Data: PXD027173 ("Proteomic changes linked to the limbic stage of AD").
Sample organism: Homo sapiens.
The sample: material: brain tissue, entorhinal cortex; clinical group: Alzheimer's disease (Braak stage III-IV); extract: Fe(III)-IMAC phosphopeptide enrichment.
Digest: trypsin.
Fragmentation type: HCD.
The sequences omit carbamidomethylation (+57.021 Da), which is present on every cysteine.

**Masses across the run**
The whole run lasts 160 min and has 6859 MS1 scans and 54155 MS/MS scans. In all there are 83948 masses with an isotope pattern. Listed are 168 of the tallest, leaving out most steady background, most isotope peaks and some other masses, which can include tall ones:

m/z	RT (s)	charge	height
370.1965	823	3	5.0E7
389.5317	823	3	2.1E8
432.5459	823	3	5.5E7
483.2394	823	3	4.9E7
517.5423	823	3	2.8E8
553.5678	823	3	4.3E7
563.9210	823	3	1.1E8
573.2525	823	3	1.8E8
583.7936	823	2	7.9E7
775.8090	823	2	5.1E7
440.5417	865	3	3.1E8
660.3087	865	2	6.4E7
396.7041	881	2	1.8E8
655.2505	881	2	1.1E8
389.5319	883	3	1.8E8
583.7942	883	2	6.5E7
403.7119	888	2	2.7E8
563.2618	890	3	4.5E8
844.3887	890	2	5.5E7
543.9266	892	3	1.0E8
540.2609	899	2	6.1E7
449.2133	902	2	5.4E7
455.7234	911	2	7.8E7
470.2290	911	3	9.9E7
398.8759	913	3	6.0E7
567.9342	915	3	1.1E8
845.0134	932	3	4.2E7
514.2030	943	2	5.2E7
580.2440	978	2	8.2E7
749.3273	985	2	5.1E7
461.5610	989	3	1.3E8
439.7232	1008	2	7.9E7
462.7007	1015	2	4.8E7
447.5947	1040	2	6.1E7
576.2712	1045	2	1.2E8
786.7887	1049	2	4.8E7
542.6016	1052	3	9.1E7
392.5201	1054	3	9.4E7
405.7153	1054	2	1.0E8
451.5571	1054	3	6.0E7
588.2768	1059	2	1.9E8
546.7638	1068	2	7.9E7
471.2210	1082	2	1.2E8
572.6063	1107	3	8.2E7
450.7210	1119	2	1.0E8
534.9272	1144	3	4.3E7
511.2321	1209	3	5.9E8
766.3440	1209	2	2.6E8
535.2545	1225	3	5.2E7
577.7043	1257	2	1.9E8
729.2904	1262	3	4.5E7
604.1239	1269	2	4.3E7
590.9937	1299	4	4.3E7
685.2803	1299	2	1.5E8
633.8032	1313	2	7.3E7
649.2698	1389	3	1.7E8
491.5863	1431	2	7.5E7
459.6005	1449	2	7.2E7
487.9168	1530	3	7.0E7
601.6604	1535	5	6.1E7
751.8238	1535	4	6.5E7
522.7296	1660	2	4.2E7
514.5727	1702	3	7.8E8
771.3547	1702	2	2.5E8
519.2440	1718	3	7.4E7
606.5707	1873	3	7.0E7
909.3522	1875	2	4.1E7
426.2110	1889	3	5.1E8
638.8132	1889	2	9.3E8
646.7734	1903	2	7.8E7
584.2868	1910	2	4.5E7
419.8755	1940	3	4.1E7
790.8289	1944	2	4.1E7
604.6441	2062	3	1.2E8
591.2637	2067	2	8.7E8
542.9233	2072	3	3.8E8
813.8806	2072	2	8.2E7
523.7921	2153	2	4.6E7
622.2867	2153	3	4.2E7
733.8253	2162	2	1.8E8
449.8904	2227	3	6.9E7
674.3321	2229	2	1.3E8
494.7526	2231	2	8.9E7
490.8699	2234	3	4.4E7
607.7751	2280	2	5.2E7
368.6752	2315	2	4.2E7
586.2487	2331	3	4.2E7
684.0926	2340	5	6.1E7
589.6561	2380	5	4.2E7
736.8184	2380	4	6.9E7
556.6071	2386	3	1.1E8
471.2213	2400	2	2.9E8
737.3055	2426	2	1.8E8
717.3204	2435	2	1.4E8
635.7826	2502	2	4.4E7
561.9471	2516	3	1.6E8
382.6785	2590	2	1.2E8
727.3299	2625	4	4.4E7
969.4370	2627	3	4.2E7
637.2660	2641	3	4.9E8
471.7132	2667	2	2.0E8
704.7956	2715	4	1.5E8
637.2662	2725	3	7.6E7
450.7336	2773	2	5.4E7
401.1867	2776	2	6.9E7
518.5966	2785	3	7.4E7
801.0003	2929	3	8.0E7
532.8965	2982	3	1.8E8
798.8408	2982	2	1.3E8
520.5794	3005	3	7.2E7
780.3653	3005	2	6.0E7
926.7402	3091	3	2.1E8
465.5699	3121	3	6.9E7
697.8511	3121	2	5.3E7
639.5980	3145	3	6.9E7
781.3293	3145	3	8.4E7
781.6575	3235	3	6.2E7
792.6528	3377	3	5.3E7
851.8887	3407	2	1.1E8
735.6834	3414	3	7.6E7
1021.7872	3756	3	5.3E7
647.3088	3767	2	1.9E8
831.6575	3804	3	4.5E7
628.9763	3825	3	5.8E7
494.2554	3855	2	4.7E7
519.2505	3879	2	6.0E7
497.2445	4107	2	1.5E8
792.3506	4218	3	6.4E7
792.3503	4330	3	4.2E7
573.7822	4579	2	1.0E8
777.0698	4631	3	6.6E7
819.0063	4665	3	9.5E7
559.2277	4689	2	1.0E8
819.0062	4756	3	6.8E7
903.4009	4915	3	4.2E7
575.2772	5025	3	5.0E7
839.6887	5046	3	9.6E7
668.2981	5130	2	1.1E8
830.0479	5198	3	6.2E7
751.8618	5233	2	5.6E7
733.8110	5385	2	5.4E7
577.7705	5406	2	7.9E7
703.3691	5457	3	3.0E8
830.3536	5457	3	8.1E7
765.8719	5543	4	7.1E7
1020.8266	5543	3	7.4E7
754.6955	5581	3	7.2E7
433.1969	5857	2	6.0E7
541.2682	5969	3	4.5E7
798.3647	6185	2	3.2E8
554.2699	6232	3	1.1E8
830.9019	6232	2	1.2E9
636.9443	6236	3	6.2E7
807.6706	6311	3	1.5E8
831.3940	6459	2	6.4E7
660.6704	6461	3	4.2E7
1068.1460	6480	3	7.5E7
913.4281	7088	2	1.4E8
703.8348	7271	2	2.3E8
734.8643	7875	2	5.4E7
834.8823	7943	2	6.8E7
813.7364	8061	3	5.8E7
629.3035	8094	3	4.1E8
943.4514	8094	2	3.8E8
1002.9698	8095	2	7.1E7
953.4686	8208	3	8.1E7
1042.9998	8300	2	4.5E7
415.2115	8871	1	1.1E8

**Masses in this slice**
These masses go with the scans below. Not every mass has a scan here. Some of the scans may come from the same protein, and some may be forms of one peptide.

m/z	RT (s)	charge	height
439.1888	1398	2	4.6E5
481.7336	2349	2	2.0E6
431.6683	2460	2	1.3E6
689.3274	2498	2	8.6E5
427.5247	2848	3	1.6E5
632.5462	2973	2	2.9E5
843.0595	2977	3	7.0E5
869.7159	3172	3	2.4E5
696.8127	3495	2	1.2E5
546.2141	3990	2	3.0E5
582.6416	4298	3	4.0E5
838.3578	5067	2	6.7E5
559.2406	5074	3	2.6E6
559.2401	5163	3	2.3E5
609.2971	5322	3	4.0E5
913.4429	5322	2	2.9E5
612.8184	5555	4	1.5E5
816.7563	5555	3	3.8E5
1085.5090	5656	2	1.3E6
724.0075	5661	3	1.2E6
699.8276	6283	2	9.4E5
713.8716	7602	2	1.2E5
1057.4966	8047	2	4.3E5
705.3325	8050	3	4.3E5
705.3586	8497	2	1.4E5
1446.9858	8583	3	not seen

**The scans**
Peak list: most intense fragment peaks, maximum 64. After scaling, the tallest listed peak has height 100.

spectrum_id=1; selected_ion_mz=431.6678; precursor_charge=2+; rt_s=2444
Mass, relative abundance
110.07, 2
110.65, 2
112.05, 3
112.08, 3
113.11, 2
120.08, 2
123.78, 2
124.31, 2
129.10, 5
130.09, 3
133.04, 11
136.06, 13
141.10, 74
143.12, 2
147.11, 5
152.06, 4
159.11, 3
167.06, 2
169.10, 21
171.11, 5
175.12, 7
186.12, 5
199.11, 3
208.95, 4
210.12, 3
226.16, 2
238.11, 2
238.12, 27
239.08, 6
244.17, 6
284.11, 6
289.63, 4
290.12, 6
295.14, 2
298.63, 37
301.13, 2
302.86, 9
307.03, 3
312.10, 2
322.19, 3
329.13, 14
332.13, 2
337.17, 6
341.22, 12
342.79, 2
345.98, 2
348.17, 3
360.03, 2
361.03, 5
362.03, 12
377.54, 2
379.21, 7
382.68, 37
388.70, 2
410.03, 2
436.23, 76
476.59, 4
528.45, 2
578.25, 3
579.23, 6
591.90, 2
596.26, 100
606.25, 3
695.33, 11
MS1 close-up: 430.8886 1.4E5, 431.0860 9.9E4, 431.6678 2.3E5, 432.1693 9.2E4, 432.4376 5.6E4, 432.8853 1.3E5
Leading candidate: S[+79.9663]VCGGFR
Conf.: confident, 99%
Protein: Keratin, type II cuticular Hb3 (KRT83, P78385) (or a close relative), a common contaminant
Peak identities: 120.08 = imm. F, 133.04 = imm. C(cam), 169.10 = b2-H3PO4, 175.12 = y1, 239.08 = a2, 290.12 = y5-NH3 2+, 298.63 = y5 2+, 322.19 = y2, 329.13 = b3-H3PO4, 348.17 = y6 2+, 379.21 = y3, 382.68 = parent-H3PO4 2+, 436.23 = y4, 579.23 = y5-NH3, 596.26 = y5, 695.33 = y6

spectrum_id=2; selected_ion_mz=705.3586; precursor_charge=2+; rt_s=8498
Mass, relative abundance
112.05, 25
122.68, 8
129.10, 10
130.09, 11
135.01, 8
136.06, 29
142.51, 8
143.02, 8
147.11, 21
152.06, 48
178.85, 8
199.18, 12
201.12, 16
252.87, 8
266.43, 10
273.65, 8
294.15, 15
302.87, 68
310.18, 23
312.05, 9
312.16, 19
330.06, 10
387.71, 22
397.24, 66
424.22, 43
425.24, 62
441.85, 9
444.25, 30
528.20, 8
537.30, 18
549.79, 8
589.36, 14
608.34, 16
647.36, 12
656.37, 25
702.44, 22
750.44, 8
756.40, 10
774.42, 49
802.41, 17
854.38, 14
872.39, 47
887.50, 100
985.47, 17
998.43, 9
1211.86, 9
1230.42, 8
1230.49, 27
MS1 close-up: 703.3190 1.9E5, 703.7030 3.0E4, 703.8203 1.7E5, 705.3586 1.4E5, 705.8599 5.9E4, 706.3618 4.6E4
Leading candidate: [-17.0265]-QSLLLS[+79.9663]PALNYK
Conf.: confident, 98%
Protein: Prickle-like protein 1 (PRICKLE1, Q96MT3)
Peak identities: 129.10 = y1-H2O, 130.09 = y1-NH3, 147.11 = y1, 201.12 = int SL, 294.15 = b3-H2O, 310.18 = y2, 312.16 = b3, 387.71 = y7-H3PO4 2+, 397.24 = a4, 424.22 = y3, 425.24 = b4, 444.25 = y8-H3PO4 2+, 537.30 = y4, 549.79 = y9 2+, 608.34 = y5, 656.37 = parent-H3PO4 2+, 774.42 = y7-H3PO4, 854.38 = y7-H2O, 872.39 = y7, 887.50 = y8-H3PO4, 985.47 = y8

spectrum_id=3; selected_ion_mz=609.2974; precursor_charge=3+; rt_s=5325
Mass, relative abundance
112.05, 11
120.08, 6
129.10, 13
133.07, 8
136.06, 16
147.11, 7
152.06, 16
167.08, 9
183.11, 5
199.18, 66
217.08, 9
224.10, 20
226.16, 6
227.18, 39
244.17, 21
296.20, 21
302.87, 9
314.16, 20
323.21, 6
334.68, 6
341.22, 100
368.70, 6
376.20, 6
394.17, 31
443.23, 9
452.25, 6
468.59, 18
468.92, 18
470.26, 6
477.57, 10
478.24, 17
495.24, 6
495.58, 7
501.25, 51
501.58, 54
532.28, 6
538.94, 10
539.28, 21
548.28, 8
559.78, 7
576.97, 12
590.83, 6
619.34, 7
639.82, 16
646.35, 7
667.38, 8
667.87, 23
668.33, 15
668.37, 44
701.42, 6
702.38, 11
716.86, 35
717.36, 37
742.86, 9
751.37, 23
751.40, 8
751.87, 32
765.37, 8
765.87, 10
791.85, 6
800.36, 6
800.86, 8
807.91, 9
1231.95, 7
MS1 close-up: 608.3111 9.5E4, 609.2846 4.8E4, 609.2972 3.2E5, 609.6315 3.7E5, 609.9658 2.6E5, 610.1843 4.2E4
Leading candidate: LLS[+79.9663]PGTSKIT[+79.9663]PTEPPK
Conf.: fairly confident, 90%
Protein: Intersectin-1 (ITSN1, Q15811)
Peak identities: 129.10 = y1-H2O, 147.11 = y1, 199.18 = a2, 226.16 = y2-H2O, 227.18 = b2, 244.17 = y2, 296.20 = b3-H3PO4, 323.21 = y3-H2O, 334.68 = y6 2+, 341.22 = y3, 376.20 = y7-H3PO4 2+, 394.17 = b3, 452.25 = y4-H2O, 470.26 = y4, 478.24 = y13 3+, 590.83 = y11-H3PO4 2+, 619.34 = y12-H3PO4 2+, 639.82 = y11 2+, 667.87 = y13-H3PO4 2+, 668.33 = y12 2+, 668.37 = y6, 716.86 = y13 2+, 717.36 = y13 2+ iso1, 751.37 = y14-H3PO4 2+, 751.40 = y7-H3PO4, 751.87 = y14-H3PO4 2+ iso1, 800.36 = y14 2+, 800.86 = y14 2+ iso1, 807.91 = y15-H3PO4 2+

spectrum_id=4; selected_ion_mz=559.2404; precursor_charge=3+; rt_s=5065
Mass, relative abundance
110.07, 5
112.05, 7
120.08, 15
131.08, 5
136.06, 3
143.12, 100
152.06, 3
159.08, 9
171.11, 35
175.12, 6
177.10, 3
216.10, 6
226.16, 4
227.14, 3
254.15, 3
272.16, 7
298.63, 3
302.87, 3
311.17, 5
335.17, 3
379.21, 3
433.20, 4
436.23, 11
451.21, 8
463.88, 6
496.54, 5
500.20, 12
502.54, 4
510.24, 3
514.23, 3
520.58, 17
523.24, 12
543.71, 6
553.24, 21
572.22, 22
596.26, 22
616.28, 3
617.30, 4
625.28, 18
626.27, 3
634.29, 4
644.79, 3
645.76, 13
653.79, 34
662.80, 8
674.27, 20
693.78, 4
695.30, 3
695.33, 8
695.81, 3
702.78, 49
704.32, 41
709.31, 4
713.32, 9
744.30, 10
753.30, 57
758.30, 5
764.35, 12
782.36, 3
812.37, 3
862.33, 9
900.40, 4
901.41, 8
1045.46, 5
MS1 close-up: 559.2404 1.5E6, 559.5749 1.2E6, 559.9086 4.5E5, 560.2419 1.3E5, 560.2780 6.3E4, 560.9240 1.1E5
Against scan 1, the neutral mass is about 813.38 Da heavier. Shared peaks include scan 1's y1, y3, y4, y5, y5 2+ and y6.
Leading candidate: GLTGGFGSHS[+79.9663]VCGGFR
Conf.: confident, 99%
Protein: Keratin, type II cuticular Hb3 (KRT83, P78385) (or a close relative), a common contaminant
Peak identities: 110.07 = imm. H, 120.08 = imm. F, 131.08 = int TG-CO, 143.12 = a2, 159.08 = int TG, 171.11 = b2, 175.12 = y1, 216.10 = int TGG, 254.15 = b3-H2O, 272.16 = b3, 298.63 = y5 2+, 311.17 = b4-H2O, 379.21 = y3, 436.23 = y4, 451.21 = y8-H3PO4 2+, 500.20 = y8 2+, 502.54 = y14 3+, 523.24 = y10-H3PO4 2+, 543.71 = y9 2+, 553.24 = parent-H2O 3+, 572.22 = y10 2+, 596.26 = y5, 625.28 = y12-H3PO4 2+, 645.76 = y11 2+, 653.79 = y13-H3PO4 2+, 674.27 = y12 2+, 693.78 = y13-H2O 2+, 695.33 = y6, 702.78 = y13 2+, 704.32 = y14-H3PO4 2+, 744.30 = y14-H2O 2+, 753.30 = y14 2+, 764.35 = y7-H3PO4, 862.33 = y7, 901.41 = y8-H3PO4, 1045.46 = y10-H3PO4

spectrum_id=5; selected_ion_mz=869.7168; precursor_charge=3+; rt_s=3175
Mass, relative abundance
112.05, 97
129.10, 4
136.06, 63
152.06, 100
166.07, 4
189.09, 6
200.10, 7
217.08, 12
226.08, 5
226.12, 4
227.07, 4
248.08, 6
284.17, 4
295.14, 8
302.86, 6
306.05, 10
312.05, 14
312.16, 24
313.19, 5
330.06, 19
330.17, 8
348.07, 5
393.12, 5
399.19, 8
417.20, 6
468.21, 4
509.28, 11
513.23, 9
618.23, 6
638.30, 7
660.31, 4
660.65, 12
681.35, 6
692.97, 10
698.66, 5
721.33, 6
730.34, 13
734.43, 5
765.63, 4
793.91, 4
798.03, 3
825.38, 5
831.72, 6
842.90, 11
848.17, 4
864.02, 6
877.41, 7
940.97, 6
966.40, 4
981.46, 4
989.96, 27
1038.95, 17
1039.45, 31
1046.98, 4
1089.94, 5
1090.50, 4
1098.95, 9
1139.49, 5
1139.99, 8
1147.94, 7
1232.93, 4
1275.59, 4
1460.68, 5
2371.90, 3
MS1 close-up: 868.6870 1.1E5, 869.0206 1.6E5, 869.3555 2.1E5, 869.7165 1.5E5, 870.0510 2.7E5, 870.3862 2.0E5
Leading candidate: DTLSNPQS[+79.9663]PQPSPYNS[+79.9663]PKPQHK
Conf.: confident, 99%
Protein: E3 ubiquitin-protein ligase NEDD4-like (NEDD4L, Q96PU5)
Peak identities: 129.10 = y1-H2O, 189.09 = a2, 217.08 = b2, 284.17 = y2, 312.16 = b3-H2O, 330.17 = b3, 393.12 = int PQS[+79.9663], 399.19 = b4-H2O, 417.20 = b4, 509.28 = y4, 513.23 = b5-H2O, 618.23 = int PQS[+79.9663]PQ, 638.30 = y10 2+, 681.35 = y12-H3PO4 2+, 721.33 = y12-H2O 2+, 730.34 = y12 2+, 734.43 = y6, 793.91 = y14-H3PO4 2+, 825.38 = b8-H3PO4, 842.90 = y14 2+, 877.41 = y15-H3PO4 2+, 989.96 = y17-H3PO4 2+, 1038.95 = y17 2+, 1039.45 = y17 2+ iso1, 1046.98 = y18-H3PO4 2+, 1089.94 = b19-NH3 2+, 1090.50 = y19-H3PO4 2+, 1139.49 = y19 2+, 1139.99 = y19 2+ iso1, 1275.59 = y10

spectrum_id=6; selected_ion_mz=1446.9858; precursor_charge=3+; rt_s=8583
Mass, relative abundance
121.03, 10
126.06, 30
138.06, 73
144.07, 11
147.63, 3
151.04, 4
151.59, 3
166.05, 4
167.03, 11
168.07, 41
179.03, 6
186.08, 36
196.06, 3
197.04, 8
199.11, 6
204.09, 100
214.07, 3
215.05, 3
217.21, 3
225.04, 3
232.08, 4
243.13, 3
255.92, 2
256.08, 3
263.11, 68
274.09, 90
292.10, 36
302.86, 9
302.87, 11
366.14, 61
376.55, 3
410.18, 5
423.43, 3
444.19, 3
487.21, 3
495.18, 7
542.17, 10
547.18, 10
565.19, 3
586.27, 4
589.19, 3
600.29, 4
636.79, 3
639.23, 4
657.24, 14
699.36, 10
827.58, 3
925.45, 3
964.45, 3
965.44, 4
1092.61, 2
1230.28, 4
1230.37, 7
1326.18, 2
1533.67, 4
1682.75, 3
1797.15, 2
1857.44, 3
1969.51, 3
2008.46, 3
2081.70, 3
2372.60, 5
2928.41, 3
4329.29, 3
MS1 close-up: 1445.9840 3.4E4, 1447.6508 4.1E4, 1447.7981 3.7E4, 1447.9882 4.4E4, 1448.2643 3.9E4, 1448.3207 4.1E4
Leading candidate: unidentified

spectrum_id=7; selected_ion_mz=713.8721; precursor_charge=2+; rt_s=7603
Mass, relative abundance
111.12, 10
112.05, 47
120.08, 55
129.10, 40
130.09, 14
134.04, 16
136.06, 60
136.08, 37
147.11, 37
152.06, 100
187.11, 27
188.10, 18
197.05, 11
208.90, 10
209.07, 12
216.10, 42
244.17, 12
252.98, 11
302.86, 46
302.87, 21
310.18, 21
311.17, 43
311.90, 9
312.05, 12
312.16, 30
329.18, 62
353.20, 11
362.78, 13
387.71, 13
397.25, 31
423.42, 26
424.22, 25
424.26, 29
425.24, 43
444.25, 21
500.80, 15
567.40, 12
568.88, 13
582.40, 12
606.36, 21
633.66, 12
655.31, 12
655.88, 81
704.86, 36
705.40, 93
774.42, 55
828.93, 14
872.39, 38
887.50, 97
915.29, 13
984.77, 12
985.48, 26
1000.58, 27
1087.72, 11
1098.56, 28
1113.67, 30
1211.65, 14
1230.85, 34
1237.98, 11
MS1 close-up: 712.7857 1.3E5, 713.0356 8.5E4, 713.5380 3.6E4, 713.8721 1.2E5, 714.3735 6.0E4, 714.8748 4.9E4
Compared with scan 2, this peptide measures about 17.03 Da heavier. Shared peaks include that scan's y1, y2, y3, y7 and y8. Shifted by that mass: scan 2's b3 to 329.18.
Leading candidate: QSLLLS[+79.9663]PALNYK
Conf.: confident, 99%
Protein: Prickle-like protein 1 (PRICKLE1, Q96MT3)
Peak identities: 129.10 = y1-H2O, 130.09 = y1-NH3, 136.08 = imm. Y, 147.11 = y1, 188.10 = a2, 216.10 = b2, 310.18 = y2, 311.17 = b3-H2O, 312.16 = b3-NH3, 329.18 = b3, 353.20 = y6 2+, 387.71 = y7-H3PO4 2+, 424.22 = y3, 424.26 = b4-H2O, 425.24 = b4-NH3, 444.25 = y8-H3PO4 2+, 500.80 = y9-H3PO4 2+, 704.86 = parent-H2O 2+, 705.40 = y6, 774.42 = y7-H3PO4, 872.39 = y7, 887.50 = y8-H3PO4, 985.48 = y8, 1000.58 = y9-H3PO4, 1098.56 = y9, 1113.67 = y10-H3PO4, 1211.65 = y10

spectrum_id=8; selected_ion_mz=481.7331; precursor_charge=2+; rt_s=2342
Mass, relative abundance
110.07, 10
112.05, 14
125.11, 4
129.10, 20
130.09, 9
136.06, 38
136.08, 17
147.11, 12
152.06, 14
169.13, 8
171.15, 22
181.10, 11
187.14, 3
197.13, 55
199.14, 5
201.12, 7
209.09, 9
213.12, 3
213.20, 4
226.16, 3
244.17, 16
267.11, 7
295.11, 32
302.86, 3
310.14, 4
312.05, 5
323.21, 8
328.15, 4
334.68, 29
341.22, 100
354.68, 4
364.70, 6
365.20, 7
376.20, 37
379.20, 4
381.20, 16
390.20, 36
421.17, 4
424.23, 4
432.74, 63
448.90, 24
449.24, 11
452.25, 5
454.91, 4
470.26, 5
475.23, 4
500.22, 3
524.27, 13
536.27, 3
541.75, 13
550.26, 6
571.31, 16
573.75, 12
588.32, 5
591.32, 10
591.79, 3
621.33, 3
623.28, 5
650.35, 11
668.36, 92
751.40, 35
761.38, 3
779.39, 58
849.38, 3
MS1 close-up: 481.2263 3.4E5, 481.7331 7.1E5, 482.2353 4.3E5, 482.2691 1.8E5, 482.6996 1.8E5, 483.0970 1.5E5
Against scan 3, this peptide measures about 863.42 Da lighter. Shared peaks include scan 3's y1, y2, y3, y4, y6 and y6 2+.
Leading candidate: IT[+79.9663]PTEPPK
Conf.: confident, 99%
Protein: Intersectin-1 (ITSN1, Q15811)
Peak identities: 129.10 = y1-H2O, 130.09 = y1-NH3, 147.11 = y1, 197.13 = b2-H3PO4, 226.16 = y2-H2O, 244.17 = y2, 267.11 = a2, 295.11 = b2, 310.14 = int PTE-H2O, 323.21 = y3-H2O, 328.15 = int PTE, 334.68 = y6 2+, 341.22 = y3, 376.20 = y7-H3PO4 2+, 432.74 = parent-H3PO4 2+, 452.25 = y4-H2O, 470.26 = y4, 524.27 = b5-H3PO4, 571.31 = y5, 621.33 = b6-H3PO4, 650.35 = y6-H2O, 668.36 = y6, 751.40 = y7-H3PO4, 849.38 = y7

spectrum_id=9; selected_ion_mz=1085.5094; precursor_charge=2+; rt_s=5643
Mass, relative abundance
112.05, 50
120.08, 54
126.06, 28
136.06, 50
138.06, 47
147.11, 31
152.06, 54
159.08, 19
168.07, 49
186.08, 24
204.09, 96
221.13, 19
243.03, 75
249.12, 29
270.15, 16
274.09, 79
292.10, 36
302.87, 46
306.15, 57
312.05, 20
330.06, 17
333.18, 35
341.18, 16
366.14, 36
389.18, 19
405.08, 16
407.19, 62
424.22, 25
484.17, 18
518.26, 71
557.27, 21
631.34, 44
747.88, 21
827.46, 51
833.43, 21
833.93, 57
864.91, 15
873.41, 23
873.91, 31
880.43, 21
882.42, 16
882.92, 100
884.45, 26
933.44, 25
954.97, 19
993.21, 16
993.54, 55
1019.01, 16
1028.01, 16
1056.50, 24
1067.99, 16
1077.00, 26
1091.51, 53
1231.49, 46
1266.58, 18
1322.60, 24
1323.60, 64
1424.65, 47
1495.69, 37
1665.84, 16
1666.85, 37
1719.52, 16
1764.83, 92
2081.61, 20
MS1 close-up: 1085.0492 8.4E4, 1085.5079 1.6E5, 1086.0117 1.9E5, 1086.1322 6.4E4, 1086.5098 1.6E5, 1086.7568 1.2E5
Leading candidate: SAFTPATATGSSPS[+79.9663]PVLGQGEK
Conf.: fairly confident, 90%
Protein: Intersectin-1 (ITSN1, Q15811)
Peak identities: 120.08 = imm. F, 147.11 = y1, 159.08 = b2, 270.15 = int TPA, 306.15 = b3, 333.18 = y3, 341.18 = int PATA, 389.18 = b4-H2O, 407.19 = b4, 518.26 = y5, 557.27 = b6-H2O, 631.34 = y6, 827.46 = y8, 833.43 = y18-H3PO4 2+, 873.41 = y18-H2O 2+, 873.91 = y18-H2O 2+ iso1, 882.42 = y18 2+, 993.54 = y10-H3PO4, 1077.00 = parent-NH3 2+, 1091.51 = y10, 1322.60 = y13, 1665.84 = y18-H3PO4

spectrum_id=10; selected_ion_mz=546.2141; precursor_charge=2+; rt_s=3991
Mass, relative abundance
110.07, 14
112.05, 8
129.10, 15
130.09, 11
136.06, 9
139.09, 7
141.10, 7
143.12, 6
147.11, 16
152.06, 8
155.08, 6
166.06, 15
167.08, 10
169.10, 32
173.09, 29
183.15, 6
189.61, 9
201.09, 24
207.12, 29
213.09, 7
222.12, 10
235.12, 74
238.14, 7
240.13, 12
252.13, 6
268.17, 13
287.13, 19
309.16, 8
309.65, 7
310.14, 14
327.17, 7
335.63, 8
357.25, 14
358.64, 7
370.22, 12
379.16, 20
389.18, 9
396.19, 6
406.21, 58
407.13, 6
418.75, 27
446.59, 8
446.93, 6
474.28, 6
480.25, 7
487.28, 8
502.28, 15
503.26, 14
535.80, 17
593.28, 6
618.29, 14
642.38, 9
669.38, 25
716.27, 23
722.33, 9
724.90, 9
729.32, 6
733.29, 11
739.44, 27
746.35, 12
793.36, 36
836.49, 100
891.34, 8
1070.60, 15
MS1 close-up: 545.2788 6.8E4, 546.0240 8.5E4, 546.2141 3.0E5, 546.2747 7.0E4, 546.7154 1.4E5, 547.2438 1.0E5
Leading candidate: AEAES[+79.9663]WYR
Conf.: fairly confident, 90%
Protein: Keratin, type II cuticular Hb3 (KRT83, P78385) (or a close relative), a common contaminant
Peak identities: 173.09 = a2, 201.09 = b2, 593.28 = y4-H3PO4, 722.33 = y5-H3PO4, 793.36 = y6-H3PO4, 891.34 = y6

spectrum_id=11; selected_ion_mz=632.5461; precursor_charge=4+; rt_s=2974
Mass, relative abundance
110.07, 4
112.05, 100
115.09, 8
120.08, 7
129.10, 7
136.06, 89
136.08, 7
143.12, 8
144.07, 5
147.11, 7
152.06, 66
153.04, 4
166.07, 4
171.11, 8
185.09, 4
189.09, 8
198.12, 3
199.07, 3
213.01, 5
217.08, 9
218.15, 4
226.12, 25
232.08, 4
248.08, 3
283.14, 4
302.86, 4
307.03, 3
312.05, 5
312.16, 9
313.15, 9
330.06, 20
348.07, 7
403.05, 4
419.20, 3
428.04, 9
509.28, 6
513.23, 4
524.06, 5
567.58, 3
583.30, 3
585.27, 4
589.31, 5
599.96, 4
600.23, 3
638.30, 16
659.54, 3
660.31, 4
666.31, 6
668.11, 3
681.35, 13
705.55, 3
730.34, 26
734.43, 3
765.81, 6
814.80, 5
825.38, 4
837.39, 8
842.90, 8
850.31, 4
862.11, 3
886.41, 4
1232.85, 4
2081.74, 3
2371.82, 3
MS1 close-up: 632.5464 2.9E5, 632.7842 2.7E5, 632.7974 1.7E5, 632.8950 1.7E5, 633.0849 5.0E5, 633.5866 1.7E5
Compared with scan 5, the neutral mass is about 79.97 Da lighter. Shared peaks include that scan's b2, y4, y6, y10 2+, y12 2+ and y14 2+.
Leading candidate: DTLSNPQSPQPSPYNS[+79.9663]PKPQHK
Conf.: fairly confident, 90%
Protein: E3 ubiquitin-protein ligase NEDD4-like (NEDD4L, Q96PU5)
Peak identities: 110.07 = imm. H, 129.10 = y1-H2O, 136.08 = imm. Y, 147.11 = y1, 189.09 = a2, 199.07 = b2-H2O, 217.08 = b2, 312.16 = b3-H2O, 313.15 = int PQS, 509.28 = y4, 513.23 = b5-H2O, 589.31 = y10-H3PO4 2+, 638.30 = y10 2+, 666.31 = y17 3+, 681.35 = y12-H3PO4 2+, 730.34 = y12 2+, 734.43 = y6, 825.38 = b8-H2O, 842.90 = y14 2+, 886.41 = y15 2+

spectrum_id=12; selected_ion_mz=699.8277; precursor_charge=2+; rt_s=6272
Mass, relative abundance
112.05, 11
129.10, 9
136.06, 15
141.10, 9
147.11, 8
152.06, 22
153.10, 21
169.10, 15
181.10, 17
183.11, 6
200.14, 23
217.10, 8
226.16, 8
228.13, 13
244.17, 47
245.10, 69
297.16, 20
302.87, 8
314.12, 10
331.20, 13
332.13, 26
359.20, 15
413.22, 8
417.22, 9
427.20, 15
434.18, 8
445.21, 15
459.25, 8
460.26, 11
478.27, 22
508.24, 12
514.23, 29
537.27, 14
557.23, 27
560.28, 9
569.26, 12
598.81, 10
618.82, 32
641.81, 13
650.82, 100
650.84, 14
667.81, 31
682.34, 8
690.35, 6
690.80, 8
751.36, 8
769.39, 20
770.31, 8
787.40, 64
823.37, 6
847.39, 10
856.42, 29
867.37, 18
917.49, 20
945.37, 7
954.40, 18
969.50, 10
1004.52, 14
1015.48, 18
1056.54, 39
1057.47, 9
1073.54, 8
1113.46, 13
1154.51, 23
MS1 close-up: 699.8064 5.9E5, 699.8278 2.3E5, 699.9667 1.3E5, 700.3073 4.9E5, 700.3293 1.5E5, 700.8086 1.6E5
Leading candidate: NLS[+79.9663]SPFIFHEK
Conf.: fairly confident, 95%
Protein: Cationic amino acid transporter 2 (SLC7A2, P52569)
Peak identities: 129.10 = y1-H2O, 147.11 = y1, 200.14 = a2, 228.13 = b2, 297.16 = b3-H3PO4, 413.22 = y3, 459.25 = y7 2+, 537.27 = y9-H3PO4 2+, 560.28 = y4, 650.84 = parent-H3PO4 2+, 917.49 = y7, 1004.52 = y8, 1073.54 = y9-H3PO4

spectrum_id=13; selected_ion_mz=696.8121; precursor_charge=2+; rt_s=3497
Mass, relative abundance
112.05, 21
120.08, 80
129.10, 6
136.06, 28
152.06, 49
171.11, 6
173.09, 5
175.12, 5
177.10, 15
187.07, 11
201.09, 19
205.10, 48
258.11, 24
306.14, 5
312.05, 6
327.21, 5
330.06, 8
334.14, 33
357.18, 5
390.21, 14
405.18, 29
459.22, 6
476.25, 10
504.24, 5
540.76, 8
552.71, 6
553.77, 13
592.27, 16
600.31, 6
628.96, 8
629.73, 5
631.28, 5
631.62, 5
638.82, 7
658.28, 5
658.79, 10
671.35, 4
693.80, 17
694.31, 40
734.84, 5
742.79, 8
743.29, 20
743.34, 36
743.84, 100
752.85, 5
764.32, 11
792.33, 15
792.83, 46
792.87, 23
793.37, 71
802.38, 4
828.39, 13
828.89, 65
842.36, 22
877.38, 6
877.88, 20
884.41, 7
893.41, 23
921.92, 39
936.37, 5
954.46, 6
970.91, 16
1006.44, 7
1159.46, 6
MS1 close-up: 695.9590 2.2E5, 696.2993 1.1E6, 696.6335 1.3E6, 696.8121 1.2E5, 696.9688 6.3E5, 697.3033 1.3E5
Leading candidate: GLTS[+79.9663]PGEAPEAGAR
Conf.: leaning, 75%
Alternative assignments: GLT[+79.9663]SPGEAPEAGAR - doubtful, 15%
Protein: Isoform 1 of PHD finger protein 1 (PHF1, O43189-2)
Peak identities (top candidate): 171.11 = b2, 175.12 = y1, 600.31 = y6, 671.35 = y7, 954.46 = y10

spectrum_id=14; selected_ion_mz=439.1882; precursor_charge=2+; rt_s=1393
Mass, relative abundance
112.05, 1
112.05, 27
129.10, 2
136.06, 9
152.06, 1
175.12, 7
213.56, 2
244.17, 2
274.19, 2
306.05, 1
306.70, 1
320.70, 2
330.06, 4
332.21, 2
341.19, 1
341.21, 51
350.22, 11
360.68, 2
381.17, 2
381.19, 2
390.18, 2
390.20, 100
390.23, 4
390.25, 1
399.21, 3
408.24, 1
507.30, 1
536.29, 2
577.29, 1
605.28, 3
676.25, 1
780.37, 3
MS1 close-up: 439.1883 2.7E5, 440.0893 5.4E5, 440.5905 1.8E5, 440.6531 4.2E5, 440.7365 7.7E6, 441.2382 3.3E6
Leading candidate: unassigned

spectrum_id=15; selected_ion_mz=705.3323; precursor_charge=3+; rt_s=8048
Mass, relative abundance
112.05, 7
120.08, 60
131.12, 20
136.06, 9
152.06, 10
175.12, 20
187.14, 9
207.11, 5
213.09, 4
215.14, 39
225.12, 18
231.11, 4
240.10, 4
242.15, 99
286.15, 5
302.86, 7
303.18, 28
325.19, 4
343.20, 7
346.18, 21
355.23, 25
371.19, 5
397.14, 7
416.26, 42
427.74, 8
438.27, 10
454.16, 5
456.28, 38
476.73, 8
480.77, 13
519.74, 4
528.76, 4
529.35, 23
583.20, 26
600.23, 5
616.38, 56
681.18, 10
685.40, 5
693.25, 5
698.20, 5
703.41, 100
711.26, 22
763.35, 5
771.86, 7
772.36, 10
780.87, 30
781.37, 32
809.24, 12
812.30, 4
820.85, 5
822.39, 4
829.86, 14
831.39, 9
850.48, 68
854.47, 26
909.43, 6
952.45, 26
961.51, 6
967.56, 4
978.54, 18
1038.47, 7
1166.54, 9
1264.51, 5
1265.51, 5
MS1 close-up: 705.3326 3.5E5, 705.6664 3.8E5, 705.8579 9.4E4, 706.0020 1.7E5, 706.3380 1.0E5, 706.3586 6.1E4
Leading candidate: LQITPDS[+79.9663]N[+0.9840]GEQFSSLIQR
Conf.: fairly confident, 90%
Protein: E3 ubiquitin-protein ligase NEDD4-like (NEDD4L, Q96PU5)
Peak identities: 120.08 = imm. F, 175.12 = y1, 187.14 = int IT-CO, 213.09 = int PD, 215.14 = int IT, 225.12 = b2-NH3, 242.15 = b2, 286.15 = y2-NH3, 303.18 = y2, 325.19 = int QIT-H2O, 343.20 = int QIT, 355.23 = b3, 416.26 = y3, 438.27 = b4-H2O, 456.28 = b4, 480.77 = y8-H2O 2+, 529.35 = y4, 616.38 = y5, 681.18 = int PDS[+79.9663]N[+0.9840]GE, 685.40 = y6-H2O, 703.41 = y6, 780.87 = y14-H3PO4 2+, 781.37 = y14-H3PO4 2+ iso1, 820.85 = y14-H2O 2+, 829.86 = y14 2+, 831.39 = y15-H3PO4 2+, 850.48 = y7, 909.43 = b9-H3PO4, 961.51 = y8-NH3, 978.54 = y8, 1038.47 = b10-H3PO4, 1166.54 = b11-H3PO4, 1264.51 = b11, 1265.51 = b11 iso1

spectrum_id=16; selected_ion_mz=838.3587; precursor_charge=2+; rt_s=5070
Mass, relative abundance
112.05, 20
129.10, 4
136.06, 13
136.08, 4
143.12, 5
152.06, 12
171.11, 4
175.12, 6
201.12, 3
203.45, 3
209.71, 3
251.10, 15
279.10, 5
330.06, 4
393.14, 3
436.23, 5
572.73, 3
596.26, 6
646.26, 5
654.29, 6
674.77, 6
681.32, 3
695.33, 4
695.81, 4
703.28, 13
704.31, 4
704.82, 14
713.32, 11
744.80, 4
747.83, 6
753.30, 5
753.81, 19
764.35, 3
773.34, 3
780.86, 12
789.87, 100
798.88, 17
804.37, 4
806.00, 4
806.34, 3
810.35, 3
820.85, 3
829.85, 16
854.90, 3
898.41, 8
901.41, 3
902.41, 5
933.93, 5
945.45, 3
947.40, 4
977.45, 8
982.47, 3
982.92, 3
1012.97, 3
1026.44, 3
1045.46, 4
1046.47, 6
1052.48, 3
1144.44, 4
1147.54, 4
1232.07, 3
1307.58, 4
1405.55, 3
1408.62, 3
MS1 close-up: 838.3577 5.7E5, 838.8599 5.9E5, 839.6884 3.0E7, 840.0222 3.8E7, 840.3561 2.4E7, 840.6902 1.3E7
Same neutral mass as scan 4, at another charge and at about the same time. Recurring here: scan 4's b2, y1, y4, y5, y6 and y14 2+.
Leading candidate: GLTGGFGSHS[+79.9663]VCGGFR
Conf.: fairly confident, 90%
Alternative assignments: GLTGGFGS[+79.9663]HSVCGGFR - doubtful, 5%
Protein: Keratin, type II cuticular Hb3 (KRT83, P78385) (or a close relative), a common contaminant
Peak identities (top candidate): 143.12 = a2, 171.11 = b2, 175.12 = y1, 436.23 = y4, 596.26 = y5, 695.33 = y6, 704.31 = y14-H3PO4 2+, 753.30 = y14 2+, 764.35 = y7-H3PO4, 901.41 = y8-H3PO4, 982.47 = b11-H3PO4, 1045.46 = y10-H3PO4

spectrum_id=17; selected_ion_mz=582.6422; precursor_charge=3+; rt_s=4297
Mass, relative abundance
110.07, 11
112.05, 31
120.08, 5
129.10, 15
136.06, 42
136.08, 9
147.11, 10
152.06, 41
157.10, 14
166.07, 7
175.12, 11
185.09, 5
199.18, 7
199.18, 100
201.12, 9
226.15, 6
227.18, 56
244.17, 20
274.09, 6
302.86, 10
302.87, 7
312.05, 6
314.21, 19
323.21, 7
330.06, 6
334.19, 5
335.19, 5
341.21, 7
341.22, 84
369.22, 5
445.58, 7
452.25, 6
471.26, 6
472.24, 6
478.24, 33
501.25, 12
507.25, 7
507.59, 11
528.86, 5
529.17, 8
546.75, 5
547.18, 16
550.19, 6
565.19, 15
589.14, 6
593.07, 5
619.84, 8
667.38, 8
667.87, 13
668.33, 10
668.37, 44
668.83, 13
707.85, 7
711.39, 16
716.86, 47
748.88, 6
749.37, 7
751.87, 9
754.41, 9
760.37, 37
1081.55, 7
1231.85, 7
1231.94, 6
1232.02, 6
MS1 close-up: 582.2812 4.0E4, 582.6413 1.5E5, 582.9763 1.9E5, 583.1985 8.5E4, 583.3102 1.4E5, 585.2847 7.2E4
Relative to scan 3, the neutral mass is about 79.97 Da lighter. Shared peaks include scan 3's b2, y1, y2, y3, y6, y12 2+, y13 2+ and y13 3+. Moved by the same mass, divided by the ion's charge: that scan's b3 to 314.21, y14 2+ to 760.37.
Leading candidate: LLSPGTSKIT[+79.9663]PTEPPK
Conf.: leaning, 75%
Alternative assignments: LLSPGTS[+79.9663]KITPTEPPK - doubtful, 10%
Protein: Intersectin-1 (ITSN1, Q15811)
Peak identities (top candidate): 129.10 = y1-H2O, 147.11 = y1, 157.10 = int SP-CO, 185.09 = int SP, 199.18 = a2, 201.12 = int LS, 226.15 = y2-H2O, 227.18 = b2, 244.17 = y2, 314.21 = b3, 323.21 = y3-H2O, 341.22 = y3, 452.25 = y4-H2O, 471.26 = int PGTSK, 478.24 = y13 3+, 507.25 = y14 3+, 507.59 = y14 3+ iso1, 667.87 = y13-H3PO4 2+, 668.33 = y12 2+, 668.37 = y6, 668.83 = y12 2+ iso1, 707.85 = y13-H2O 2+, 711.39 = y14-H3PO4 2+, 716.86 = y13 2+, 760.37 = y14 2+

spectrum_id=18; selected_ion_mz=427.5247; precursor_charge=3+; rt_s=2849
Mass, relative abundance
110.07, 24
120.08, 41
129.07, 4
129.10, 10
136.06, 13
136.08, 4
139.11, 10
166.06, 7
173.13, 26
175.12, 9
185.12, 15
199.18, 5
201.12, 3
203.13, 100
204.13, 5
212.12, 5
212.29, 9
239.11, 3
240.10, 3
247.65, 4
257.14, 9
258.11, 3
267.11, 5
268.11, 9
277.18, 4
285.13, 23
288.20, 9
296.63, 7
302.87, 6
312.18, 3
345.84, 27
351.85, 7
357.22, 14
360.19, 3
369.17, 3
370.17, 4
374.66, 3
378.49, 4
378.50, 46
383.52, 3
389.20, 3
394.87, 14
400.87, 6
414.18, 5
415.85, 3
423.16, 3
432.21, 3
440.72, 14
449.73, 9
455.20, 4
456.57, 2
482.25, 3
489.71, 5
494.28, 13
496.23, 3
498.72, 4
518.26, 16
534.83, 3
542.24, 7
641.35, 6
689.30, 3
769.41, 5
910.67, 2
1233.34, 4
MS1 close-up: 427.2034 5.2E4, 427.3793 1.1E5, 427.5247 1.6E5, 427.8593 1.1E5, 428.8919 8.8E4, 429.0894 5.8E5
Leading candidate: FHEQFHS[+79.9663]LR
Conf.: confident, 99%
Protein: Huntingtin-interacting protein 1-related protein (HIP1R, O75146)
Peak identities: 110.07 = imm. H, 120.08 = imm. F, 175.12 = y1, 247.65 = y4-H3PO4 2+, 257.14 = a2, 285.13 = b2, 288.20 = y2, 296.63 = y4 2+, 357.22 = y3-H3PO4, 370.17 = y5 2+, 378.50 = y8 3+, 394.87 = parent-H3PO4 3+, 414.18 = b3, 449.73 = y7-H3PO4 2+, 455.20 = y3, 489.71 = y7-H2O 2+, 494.28 = y4-H3PO4, 498.72 = y7 2+, 518.26 = y8-H3PO4 2+, 542.24 = b4, 641.35 = y5-H3PO4, 689.30 = b5, 769.41 = y6-H3PO4

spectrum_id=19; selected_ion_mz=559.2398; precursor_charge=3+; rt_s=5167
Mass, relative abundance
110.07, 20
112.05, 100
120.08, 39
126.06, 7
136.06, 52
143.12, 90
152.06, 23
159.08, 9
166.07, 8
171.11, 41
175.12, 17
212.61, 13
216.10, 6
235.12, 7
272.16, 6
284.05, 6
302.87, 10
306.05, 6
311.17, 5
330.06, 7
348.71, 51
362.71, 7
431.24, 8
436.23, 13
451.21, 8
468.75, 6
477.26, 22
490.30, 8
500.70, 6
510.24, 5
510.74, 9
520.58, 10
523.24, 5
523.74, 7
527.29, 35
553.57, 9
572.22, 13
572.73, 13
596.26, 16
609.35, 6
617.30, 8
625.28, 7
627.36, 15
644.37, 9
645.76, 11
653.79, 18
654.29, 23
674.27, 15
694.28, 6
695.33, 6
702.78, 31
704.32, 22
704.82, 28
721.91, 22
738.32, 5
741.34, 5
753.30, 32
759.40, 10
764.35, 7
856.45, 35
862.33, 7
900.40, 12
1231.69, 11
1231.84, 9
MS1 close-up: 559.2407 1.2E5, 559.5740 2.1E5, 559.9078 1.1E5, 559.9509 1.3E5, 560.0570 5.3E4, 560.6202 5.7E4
Same precursor as scan 4, but 2 min later. Recurring here: scan 4's y5, y6, y7, y10 2+, y11 2+, y12 2+, y13 2+ and y14 2+.
Leading candidate: GLTGGFGSHS[+79.9663]VCGGFR
Conf.: confident, 99%
Protein: Keratin, type II cuticular Hb3 (KRT83, P78385) (or a close relative), a common contaminant
Peak identities: 110.07 = imm. H, 120.08 = imm. F, 143.12 = a2, 159.08 = int TG, 171.11 = b2, 175.12 = y1, 216.10 = int TGG, 272.16 = b3, 311.17 = b4-H2O, 436.23 = y4, 451.21 = y8-H3PO4 2+, 523.24 = y10-H3PO4 2+, 553.57 = parent-NH3 3+, 572.22 = y10 2+, 572.73 = y10 2+ iso1, 596.26 = y5, 625.28 = y12-H3PO4 2+, 645.76 = y11 2+, 653.79 = y13-H3PO4 2+, 654.29 = y13-H3PO4 2+ iso1, 674.27 = y12 2+, 695.33 = y6, 702.78 = y13 2+, 704.32 = y14-H3PO4 2+, 704.82 = y14-H3PO4 2+ iso1, 753.30 = y14 2+, 764.35 = y7-H3PO4, 862.33 = y7

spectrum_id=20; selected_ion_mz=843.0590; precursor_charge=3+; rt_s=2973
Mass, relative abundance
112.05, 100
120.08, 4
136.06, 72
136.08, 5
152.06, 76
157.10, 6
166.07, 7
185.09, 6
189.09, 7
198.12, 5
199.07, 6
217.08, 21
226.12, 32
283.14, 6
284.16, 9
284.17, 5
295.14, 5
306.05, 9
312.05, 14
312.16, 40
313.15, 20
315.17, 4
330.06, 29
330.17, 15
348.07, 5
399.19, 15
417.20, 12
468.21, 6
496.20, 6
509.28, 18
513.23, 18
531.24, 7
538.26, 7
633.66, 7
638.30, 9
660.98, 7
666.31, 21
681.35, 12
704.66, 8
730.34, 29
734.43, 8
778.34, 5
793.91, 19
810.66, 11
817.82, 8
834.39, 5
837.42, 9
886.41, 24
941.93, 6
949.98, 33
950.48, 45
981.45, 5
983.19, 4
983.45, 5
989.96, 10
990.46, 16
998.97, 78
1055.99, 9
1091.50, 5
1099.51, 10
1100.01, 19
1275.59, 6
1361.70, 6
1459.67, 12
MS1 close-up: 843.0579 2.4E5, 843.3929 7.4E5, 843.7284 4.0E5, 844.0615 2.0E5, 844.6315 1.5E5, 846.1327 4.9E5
The same neutral mass as scan 11, at another charge and at about the same time. Recurring here: that scan's b2, y4, y6, y10 2+, y12 2+ and y15 2+.
Leading candidate: DTLSNPQSPQPSPYNS[+79.9663]PKPQHK
Conf.: confident, 98%
Protein: E3 ubiquitin-protein ligase NEDD4-like (NEDD4L, Q96PU5)
Peak identities: 136.08 = imm. Y, 157.10 = int SP-CO, 185.09 = int SP, 189.09 = a2, 198.12 = int PQ-CO, 199.07 = b2-H2O, 217.08 = b2, 226.12 = int PQ, 284.17 = y2, 295.14 = int PQS-H2O, 312.16 = b3-H2O, 313.15 = int PQS, 315.17 = int LSN, 330.17 = b3, 399.19 = b4-H2O, 417.20 = b4, 509.28 = y4, 513.23 = b5-H2O, 531.24 = b5, 538.26 = int PQSPQ, 638.30 = y10 2+, 681.35 = y12-H3PO4 2+, 730.34 = y12 2+, 734.43 = y6, 793.91 = y14-H3PO4 2+, 837.42 = y15-H3PO4 2+, 886.41 = y15 2+, 941.93 = y16-NH3 2+, 949.98 = y17-H3PO4 2+, 950.48 = y17-H3PO4 2+ iso1, 989.96 = y17-H2O 2+, 990.46 = y17-NH3 2+, 998.97 = y17 2+, 1055.99 = y18 2+, 1099.51 = y19 2+, 1100.01 = y19 2+ iso1, 1275.59 = y10, 1361.70 = y12-H3PO4, 1459.67 = y12

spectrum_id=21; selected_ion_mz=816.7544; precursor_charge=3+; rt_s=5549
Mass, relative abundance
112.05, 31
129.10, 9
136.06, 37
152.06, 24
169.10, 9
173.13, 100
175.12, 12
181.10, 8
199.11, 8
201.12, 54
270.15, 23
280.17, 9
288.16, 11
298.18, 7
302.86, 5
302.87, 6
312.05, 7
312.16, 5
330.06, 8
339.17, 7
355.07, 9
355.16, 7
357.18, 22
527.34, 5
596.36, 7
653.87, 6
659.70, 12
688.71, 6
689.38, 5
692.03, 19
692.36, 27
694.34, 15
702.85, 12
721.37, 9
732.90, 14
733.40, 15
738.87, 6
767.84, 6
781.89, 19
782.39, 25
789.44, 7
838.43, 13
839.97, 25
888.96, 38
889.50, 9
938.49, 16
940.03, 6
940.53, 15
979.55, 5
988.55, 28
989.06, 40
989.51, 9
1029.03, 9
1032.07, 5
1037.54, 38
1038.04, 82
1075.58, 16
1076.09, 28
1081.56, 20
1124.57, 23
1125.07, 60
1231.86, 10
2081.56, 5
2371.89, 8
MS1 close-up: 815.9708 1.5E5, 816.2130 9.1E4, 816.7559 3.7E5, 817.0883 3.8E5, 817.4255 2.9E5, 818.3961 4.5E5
Leading candidate: SLSSPTVTLSAPLEGAKDS[+79.9663]PVRR
Conf.: confident, 99%
Protein: E3 ubiquitin-protein ligase NEDD4-like (NEDD4L, Q96PU5)
Peak identities: 169.10 = int AP, 173.13 = a2, 175.12 = y1, 181.10 = int PT-H2O, 199.11 = int PT, 201.12 = b2, 270.15 = b3-H2O, 280.17 = int PTV-H2O, 288.16 = b3, 298.18 = int PTV, 357.18 = b4-H2O, 527.34 = y4, 596.36 = y5-H3PO4, 653.87 = y12-H3PO4 2+, 689.38 = y13-H3PO4 2+, 694.34 = y5, 702.85 = y12 2+, 732.90 = y14-H3PO4 2+, 733.40 = y14-H3PO4 2+ iso1, 781.89 = y14 2+, 782.39 = y14 2+ iso1, 789.44 = y15-H3PO4 2+, 838.43 = y15 2+, 839.97 = y16-H3PO4 2+, 888.96 = y16 2+, 889.50 = y17-H3PO4 2+, 938.49 = y17 2+, 940.03 = y18-H3PO4 2+, 988.55 = y19-H3PO4 2+, 989.06 = y19-H3PO4 2+ iso1, 1029.03 = y19-NH3 2+, 1032.07 = y20-H3PO4 2+, 1037.54 = y19 2+, 1038.04 = y19 2+ iso1, 1075.58 = y21-H3PO4 2+, 1076.09 = y21-H3PO4 2+ iso1, 1124.57 = y21 2+, 1125.07 = y21 2+ iso1

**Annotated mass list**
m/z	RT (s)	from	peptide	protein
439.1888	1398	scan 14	unassigned	-
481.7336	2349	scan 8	IT[+79.9663]PTEPPK	ITSN1
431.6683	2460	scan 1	S[+79.9663]VCGGFR	KRT83 (or a close relative), a contaminant
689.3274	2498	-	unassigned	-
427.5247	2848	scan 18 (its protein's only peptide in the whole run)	FHEQFHS[+79.9663]LR	HIP1R (rests on one peptide)
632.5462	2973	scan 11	DTLSNPQSPQPSPYNS[+79.9663]PKPQHK	NEDD4L
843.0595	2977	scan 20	DTLSNPQSPQPSPYNS[+79.9663]PKPQHK	NEDD4L
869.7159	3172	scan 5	DTLSNPQS[+79.9663]PQPSPYNS[+79.9663]PKPQHK	NEDD4L
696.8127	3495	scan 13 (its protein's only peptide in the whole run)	GLTS[+79.9663]PGEAPEAGAR (site uncertain)	PHF1 (rests on one peptide)
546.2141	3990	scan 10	AEAES[+79.9663]WYR	KRT83 (or a close relative), a contaminant
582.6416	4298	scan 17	LLSPGTSKIT[+79.9663]PTEPPK (site uncertain)	ITSN1
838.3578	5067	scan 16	GLTGGFGSHS[+79.9663]VCGGFR (site uncertain)	KRT83 (or a close relative), a contaminant
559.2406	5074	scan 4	GLTGGFGSHS[+79.9663]VCGGFR	KRT83 (or a close relative), a contaminant
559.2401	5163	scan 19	GLTGGFGSHS[+79.9663]VCGGFR	KRT83 (or a close relative), a contaminant
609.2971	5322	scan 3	LLS[+79.9663]PGTSKIT[+79.9663]PTEPPK	ITSN1
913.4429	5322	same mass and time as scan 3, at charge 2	LLS[+79.9663]PGTSKIT[+79.9663]PTEPPK	ITSN1
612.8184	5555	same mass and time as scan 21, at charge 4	SLSSPTVTLSAPLEGAKDS[+79.9663]PVRR	NEDD4L
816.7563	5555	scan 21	SLSSPTVTLSAPLEGAKDS[+79.9663]PVRR	NEDD4L
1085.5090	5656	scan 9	SAFTPATATGSSPS[+79.9663]PVLGQGEK	ITSN1
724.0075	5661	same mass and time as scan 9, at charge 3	SAFTPATATGSSPS[+79.9663]PVLGQGEK	ITSN1
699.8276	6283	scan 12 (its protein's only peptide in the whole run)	NLS[+79.9663]SPFIFHEK	SLC7A2 (rests on one peptide)
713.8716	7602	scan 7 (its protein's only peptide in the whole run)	QSLLLS[+79.9663]PALNYK	PRICKLE1 (rests on one peptide)
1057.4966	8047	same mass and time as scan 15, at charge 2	LQITPDS[+79.9663]N[+0.9840]GEQFSSLIQR	NEDD4L
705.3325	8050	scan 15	LQITPDS[+79.9663]N[+0.9840]GEQFSSLIQR	NEDD4L
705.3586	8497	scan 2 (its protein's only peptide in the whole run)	[-17.0265]-QSLLLS[+79.9663]PALNYK	PRICKLE1 (rests on one peptide)
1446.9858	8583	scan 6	unassigned	-

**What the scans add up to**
- Scans 1, 4, 10, 16 and 19: 3 peptides of Keratin, type II cuticular Hb3 (KRT83, P78385), a common contaminant. These scans cover residues 45-60 and 296-303 of its 493 residues. Each could also come from a close relative.
- Scans 3, 8, 9 and 17: 3 peptides of Intersectin-1 (ITSN1, Q15811). These scans cover residues 891-912 and 1135-1150 of its 1721 residues.
- Scans 5, 11, 15, 20 and 21: 3 peptides of E3 ubiquitin-protein ligase NEDD4-like (NEDD4L, Q96PU5). These scans cover residues 315-332, 446-468 and 472-493 of its 975 residues.